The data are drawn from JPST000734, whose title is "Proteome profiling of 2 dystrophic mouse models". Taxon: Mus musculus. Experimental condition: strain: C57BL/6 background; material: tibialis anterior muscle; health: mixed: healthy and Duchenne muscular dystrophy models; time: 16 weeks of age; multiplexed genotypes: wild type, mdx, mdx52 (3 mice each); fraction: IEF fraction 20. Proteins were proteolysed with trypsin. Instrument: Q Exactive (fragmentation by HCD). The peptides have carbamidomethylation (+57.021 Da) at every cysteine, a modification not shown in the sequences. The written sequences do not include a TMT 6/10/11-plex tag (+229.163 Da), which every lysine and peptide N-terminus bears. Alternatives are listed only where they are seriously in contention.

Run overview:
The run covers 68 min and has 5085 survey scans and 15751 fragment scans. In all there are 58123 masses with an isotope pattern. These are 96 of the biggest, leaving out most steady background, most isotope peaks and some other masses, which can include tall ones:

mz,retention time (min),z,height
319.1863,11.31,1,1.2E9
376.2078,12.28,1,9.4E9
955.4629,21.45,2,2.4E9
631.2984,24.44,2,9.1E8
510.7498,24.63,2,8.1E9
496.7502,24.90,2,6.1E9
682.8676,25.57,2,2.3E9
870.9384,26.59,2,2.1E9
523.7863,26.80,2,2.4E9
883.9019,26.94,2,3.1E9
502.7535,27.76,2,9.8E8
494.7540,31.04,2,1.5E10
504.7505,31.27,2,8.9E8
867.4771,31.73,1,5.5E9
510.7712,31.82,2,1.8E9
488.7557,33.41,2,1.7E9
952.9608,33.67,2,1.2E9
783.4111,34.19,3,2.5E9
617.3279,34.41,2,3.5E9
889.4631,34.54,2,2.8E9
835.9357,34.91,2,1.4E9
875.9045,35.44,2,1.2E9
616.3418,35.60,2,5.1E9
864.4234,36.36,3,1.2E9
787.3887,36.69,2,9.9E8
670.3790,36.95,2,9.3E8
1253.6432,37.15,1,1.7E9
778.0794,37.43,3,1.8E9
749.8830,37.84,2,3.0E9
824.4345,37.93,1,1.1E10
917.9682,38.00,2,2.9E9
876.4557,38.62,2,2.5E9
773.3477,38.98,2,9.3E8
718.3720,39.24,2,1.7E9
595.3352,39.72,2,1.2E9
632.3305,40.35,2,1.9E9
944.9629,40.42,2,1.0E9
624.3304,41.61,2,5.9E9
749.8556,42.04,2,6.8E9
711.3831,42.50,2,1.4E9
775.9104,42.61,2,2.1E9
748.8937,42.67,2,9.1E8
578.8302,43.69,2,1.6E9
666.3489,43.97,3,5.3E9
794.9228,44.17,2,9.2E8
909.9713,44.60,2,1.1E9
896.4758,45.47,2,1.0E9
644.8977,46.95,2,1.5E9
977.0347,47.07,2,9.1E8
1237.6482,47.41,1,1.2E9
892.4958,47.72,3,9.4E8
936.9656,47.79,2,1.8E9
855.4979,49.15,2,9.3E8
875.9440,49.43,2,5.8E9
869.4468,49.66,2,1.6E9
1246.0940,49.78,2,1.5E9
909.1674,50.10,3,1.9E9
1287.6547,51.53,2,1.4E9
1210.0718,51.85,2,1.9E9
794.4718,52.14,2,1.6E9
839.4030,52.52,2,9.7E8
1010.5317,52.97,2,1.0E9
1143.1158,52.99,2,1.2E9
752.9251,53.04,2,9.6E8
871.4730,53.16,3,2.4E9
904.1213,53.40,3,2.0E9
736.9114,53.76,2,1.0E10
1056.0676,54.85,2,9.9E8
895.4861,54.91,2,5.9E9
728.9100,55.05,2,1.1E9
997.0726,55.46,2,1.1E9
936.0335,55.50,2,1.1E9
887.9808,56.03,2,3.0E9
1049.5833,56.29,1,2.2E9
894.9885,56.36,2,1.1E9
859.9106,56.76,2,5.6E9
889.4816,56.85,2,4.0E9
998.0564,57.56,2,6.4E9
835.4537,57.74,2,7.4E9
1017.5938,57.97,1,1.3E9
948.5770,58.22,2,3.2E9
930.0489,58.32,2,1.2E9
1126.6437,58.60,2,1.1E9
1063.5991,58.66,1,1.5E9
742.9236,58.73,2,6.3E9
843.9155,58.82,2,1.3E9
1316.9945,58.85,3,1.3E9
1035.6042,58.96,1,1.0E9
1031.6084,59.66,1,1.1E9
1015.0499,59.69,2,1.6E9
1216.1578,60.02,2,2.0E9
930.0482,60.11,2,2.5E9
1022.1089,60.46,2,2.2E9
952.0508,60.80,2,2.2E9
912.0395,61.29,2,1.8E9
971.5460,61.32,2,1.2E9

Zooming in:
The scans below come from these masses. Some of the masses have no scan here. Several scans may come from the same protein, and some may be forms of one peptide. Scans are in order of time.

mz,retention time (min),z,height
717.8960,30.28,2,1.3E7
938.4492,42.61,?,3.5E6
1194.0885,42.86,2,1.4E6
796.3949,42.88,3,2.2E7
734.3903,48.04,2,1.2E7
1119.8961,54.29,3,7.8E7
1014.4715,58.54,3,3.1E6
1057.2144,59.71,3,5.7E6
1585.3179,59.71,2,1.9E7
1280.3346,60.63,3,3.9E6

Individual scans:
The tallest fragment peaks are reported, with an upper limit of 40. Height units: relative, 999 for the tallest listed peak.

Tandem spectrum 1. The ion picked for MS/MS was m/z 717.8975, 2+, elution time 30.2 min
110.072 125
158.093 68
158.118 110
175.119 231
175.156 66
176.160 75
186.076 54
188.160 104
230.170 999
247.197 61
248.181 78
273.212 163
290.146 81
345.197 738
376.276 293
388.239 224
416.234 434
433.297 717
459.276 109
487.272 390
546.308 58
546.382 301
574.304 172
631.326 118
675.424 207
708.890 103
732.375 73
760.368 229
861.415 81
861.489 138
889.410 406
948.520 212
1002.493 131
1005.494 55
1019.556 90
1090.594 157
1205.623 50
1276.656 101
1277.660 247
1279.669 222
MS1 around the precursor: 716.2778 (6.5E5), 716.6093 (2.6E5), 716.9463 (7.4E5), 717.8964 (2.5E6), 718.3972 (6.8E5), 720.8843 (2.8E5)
ID: DAASGEEIGK, 99%
Labelled peaks: {"tag ion": 230.17, "b1+": 345.20, "y1+": 376.28, "a2+": 388.24, "b2+": 416.23, "y2+": 433.30, "a3+": 459.28, "b3+": 487.27, "a4+": 546.31, "y3+": 546.38, "b4+": 574.30, "b5+": 631.33, "y4+": 675.42, "precursor-H2O++": 708.89, "a6+": 732.38, "b6+": 760.37, "a7+": 861.42, "y6+": 861.49, "b7+": 889.41, "y7+": 948.52, "b8+": 1002.49, "y8+": 1019.56, "y9+": 1090.59}

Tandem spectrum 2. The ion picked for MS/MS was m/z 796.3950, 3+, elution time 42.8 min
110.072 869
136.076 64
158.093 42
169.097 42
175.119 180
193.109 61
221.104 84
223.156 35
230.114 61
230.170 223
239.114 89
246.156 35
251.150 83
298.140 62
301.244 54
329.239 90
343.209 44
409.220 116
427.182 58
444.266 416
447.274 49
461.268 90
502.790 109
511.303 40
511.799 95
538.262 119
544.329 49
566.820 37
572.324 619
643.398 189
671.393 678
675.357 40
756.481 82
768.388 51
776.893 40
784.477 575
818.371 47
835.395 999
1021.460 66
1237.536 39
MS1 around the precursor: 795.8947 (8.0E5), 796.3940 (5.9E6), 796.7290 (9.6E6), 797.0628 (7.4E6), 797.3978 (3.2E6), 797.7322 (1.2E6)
ID: VDQVLHTQTDADPAEEYAR, 99%
Labelled peaks: {"immonium H": 110.07, "immonium Y": 136.08, "y1-NH3+": 158.09, "int PA": 169.10, "y1+": 175.12, "int HT-H2O": 221.10, "int LH-CO": 223.16, "int TQ": 230.11, "tag ion": 230.17, "int HT": 239.11, "y2+": 246.16, "int LH": 251.15, "int PAE": 298.14, "a1+": 301.24, "b1+": 329.24, "y3+": 409.22, "int PAEE": 427.18, "b2+": 444.27, "b6++": 461.27, "b7-H2O++": 502.79, "b7++": 511.80, "y4+": 538.26, "a3+": 544.33, "b8-H2O++": 566.82, "b3+": 572.32, "a4+": 643.40, "b4+": 671.39, "a5+": 756.48, "b12-NH3++": 768.39, "b12++": 776.89, "b5+": 784.48, "y7-NH3+": 818.37, "y7+": 835.40, "y9+": 1021.46, "y11+": 1237.54}

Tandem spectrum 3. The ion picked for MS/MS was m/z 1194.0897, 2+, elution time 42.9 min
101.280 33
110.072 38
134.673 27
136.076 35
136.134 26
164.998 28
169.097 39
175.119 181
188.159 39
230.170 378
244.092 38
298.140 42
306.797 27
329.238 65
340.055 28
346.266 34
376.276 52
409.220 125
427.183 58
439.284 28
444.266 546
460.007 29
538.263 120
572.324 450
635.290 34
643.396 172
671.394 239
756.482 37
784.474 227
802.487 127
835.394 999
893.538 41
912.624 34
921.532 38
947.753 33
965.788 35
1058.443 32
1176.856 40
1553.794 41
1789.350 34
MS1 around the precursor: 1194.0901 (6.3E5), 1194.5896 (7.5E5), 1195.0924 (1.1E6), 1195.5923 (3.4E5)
The same neutral mass as scan 2, at another charge and at about the same time. The peaks in common include scan 2's b2+, b3+, b4+, b5+, y1+, y3+, y4+ and y7+.
ID: VDQVLHTQTDADPAEEYAR, 99%
Labelled peaks: {"immonium H": 110.07, "immonium Y": 136.08, "int PA": 169.10, "y1+": 175.12, "tag ion": 230.17, "int DQ": 244.09, "int PAE": 298.14, "b1+": 329.24, "y3+": 409.22, "int PAEE": 427.18, "b2+": 444.27, "y4+": 538.26, "b3+": 572.32, "a4+": 643.40, "b4+": 671.39, "a5+": 756.48, "b5+": 784.47, "y7+": 835.39, "a6+": 893.54, "b6+": 921.53}

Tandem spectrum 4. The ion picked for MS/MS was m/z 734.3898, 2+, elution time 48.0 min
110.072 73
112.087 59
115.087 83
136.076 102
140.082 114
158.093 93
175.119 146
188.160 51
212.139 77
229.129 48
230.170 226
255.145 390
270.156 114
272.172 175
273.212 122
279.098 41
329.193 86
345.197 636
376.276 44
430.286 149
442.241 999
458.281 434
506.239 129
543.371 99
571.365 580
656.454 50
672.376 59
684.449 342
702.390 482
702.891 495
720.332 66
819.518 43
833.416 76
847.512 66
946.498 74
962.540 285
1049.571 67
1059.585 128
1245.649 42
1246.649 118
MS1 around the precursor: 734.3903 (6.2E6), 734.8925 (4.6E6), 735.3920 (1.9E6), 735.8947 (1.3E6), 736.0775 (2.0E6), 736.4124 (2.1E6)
ID: DLLIYDSM[+15.9949]PR, 99%
Labelled peaks: {"immonium R-NH3": 112.09, "immonium Y": 136.08, "y1-NH3+": 158.09, "y1+": 175.12, "tag ion": 230.17, "y2-NH3+": 255.15, "y2+": 272.17, "int YD": 279.10, "b1+": 345.20, "a2+": 430.29, "y4-CH4SO+": 442.24, "b2+": 458.28, "y4+": 506.24, "a3+": 543.37, "b3+": 571.37, "a4+": 656.45, "b4+": 684.45, "precursor-CH4SO++": 702.39, "precursor-CH4SO++ 13C": 702.89, "y6-CH4SO+": 720.33, "a5+": 819.52, "y7-CH4SO+": 833.42, "b5+": 847.51, "y8-CH4SO+": 946.50, "b6+": 962.54, "b7+": 1049.57, "y9-CH4SO+": 1059.59}

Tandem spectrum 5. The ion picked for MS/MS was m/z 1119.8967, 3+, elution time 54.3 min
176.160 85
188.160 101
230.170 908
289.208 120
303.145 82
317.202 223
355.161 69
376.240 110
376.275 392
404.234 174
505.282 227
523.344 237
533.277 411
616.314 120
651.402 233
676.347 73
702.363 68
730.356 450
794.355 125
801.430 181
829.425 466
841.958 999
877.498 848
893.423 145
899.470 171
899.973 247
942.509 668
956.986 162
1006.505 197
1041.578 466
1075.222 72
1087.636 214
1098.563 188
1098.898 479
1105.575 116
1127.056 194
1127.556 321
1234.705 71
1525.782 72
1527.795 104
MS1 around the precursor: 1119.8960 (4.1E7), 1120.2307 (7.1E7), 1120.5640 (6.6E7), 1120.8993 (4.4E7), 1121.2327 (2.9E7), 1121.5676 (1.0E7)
ID: SSEM[+15.9949]NVLVPQDDDYREFPIPEQFK, 99%
Labelled peaks: {"tag ion": 230.17, "a1+": 289.21, "b1+": 317.20, "int PEQ": 355.16, "a2+": 376.24, "y1+": 376.28, "b2+": 404.23, "a3+": 505.28, "y2+": 523.34, "b3+": 533.28, "b4-CH4SO+": 616.31, "y3+": 651.40, "b5-CH4SO+": 730.36, "b5+": 794.36, "b6-CH4SO+": 829.43, "y11++": 841.96, "y5+": 877.50, "b6+": 893.42, "y12++": 899.47, "y12++ 13C": 899.97, "b7-CH4SO+": 942.51, "y13++": 956.99, "b7+": 1006.51, "b8-CH4SO+": 1041.58, "y7+": 1087.64, "precursor-CH4SO+++": 1098.56, "precursor-CH4SO+++ 13C": 1098.90, "b8+": 1105.58, "y16++": 1127.06, "y16++ 13C": 1127.56, "y8+": 1234.71}

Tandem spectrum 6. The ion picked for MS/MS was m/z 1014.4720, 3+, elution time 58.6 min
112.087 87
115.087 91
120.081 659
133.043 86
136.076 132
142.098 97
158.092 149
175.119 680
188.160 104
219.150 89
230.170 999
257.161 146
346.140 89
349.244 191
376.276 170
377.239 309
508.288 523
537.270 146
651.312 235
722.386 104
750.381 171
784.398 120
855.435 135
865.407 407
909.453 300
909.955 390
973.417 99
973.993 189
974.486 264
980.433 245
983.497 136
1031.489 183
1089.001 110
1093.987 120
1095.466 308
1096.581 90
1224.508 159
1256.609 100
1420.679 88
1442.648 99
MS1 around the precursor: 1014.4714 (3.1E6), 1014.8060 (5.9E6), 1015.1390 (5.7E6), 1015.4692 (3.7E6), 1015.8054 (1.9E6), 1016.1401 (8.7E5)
ID: FCNVDDDELREYCIQAFESFVR, 99%
Labelled peaks: {"immonium R-NH3": 112.09, "immonium F": 120.08, "immonium C(cam)": 133.04, "immonium Y": 136.08, "y1-NH3+": 158.09, "y1+": 175.12, "tag ion": 230.17, "y2-NH3+": 257.16, "a1+": 349.24, "b1+": 377.24, "y4+": 508.29, "b2+": 537.27, "b3+": 651.31, "a4+": 722.39, "b4+": 750.38, "y6+": 784.40, "y7+": 855.44, "b5+": 865.41, "y14++": 909.45, "y14++ 13C": 909.96, "b13++": 973.42, "b6+": 980.43, "y8+": 983.50, "y16++": 1031.49, "y17++": 1089.00, "b15++": 1093.99, "b7+": 1095.47, "y9+": 1096.58, "b8+": 1224.51, "y10+": 1256.61}

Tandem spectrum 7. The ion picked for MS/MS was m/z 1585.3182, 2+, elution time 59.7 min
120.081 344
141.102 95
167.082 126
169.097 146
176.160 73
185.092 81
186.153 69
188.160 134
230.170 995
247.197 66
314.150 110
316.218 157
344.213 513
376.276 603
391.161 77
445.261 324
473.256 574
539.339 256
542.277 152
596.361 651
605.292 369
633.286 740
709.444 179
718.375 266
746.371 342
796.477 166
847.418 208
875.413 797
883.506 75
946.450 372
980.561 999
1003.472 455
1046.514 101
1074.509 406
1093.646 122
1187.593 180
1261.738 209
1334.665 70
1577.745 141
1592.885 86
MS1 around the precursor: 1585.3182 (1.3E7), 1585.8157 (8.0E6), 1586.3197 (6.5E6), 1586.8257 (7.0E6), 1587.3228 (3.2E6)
ID: NECLEAGALFQDPSFPALPSSLGYK, 99%
Labelled peaks: {"immonium F": 120.08, "int PA-CO": 141.10, "int PS-H2O": 167.08, "int PA": 169.10, "int PS": 185.09, "tag ion": 230.17, "a1+": 316.22, "b1+": 344.21, "y1+": 376.28, "int FQD": 391.16, "a2+": 445.26, "b2+": 473.26, "y2+": 539.34, "y3+": 596.36, "a3+": 605.29, "b3+": 633.29, "y4+": 709.44, "a4+": 718.38, "b4+": 746.37, "y5+": 796.48, "a5+": 847.42, "b5+": 875.41, "y6+": 883.51, "b6+": 946.45, "y7+": 980.56, "b7+": 1003.47, "a8+": 1046.51, "b8+": 1074.51, "y8+": 1093.65, "b9+": 1187.59, "y10+": 1261.74, "b10+": 1334.67, "b12+": 1577.75, "y13+": 1592.89}

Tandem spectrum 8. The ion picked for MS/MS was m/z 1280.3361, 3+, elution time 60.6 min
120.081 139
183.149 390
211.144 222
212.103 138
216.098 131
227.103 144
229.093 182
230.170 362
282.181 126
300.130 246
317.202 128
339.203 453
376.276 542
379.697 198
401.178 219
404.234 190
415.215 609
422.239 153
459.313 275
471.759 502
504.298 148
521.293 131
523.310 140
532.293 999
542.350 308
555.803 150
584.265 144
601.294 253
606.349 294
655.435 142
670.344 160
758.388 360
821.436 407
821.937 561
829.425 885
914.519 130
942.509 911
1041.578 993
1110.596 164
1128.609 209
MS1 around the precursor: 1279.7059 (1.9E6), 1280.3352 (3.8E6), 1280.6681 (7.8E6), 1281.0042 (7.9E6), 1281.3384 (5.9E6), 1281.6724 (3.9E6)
ID: SSQPEALVSLTNNAVAFAPLQTLTDEEIM[+15.9949]M[+15.9949]K, 90%
Labelled peaks: {"immonium F": 120.08, "int PL-CO": 183.15, "int PL": 211.14, "int SQ": 216.10, "int PE": 227.10, "int NN": 229.09, "tag ion": 230.17, "int APL": 282.18, "int NNA": 300.13, "b1+": 317.20, "int PLQ": 339.20, "y1+": 376.28, "int TNNA": 401.18, "b2+": 404.23, "y2-CH4SO+": 459.31, "a3+": 504.30, "y2+": 523.31, "b3+": 532.29, "y3-CH4SO+": 606.35, "y3+": 670.34, "b5+": 758.39, "b6+": 829.43, "a7+": 914.52, "b7+": 942.51, "b8+": 1041.58, "b9-H2O+": 1110.60, "b9+": 1128.61}

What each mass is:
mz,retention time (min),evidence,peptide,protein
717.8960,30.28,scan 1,DAASGEEIGK,Thop1
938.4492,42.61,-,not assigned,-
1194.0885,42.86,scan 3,VDQVLHTQTDADPAEEYAR,Thop1
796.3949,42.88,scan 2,VDQVLHTQTDADPAEEYAR,Thop1
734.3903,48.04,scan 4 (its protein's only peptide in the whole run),DLLIYDSM[+15.9949]PR,Sntb1 (rests on one peptide)
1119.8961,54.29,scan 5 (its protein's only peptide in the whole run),SSEM[+15.9949]NVLVPQDDDYREFPIPEQFK,Cap2 (rests on one peptide)
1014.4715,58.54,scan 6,FCNVDDDELREYCIQAFESFVR,Cand1
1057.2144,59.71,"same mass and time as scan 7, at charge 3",NECLEAGALFQDPSFPALPSSLGYK,Capn2
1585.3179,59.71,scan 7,NECLEAGALFQDPSFPALPSSLGYK,Capn2
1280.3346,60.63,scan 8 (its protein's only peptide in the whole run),SSQPEALVSLTNNAVAFAPLQTLTDEEIM[+15.9949]M[+15.9949]K,Acadsb (rests on one peptide)

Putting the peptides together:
- Scans 1, 2 and 3: 2 peptides of Thimet oligopeptidase (Thop1, Q8C1A5). These scans cover residues 401-410 and 560-578 of its 687 residues.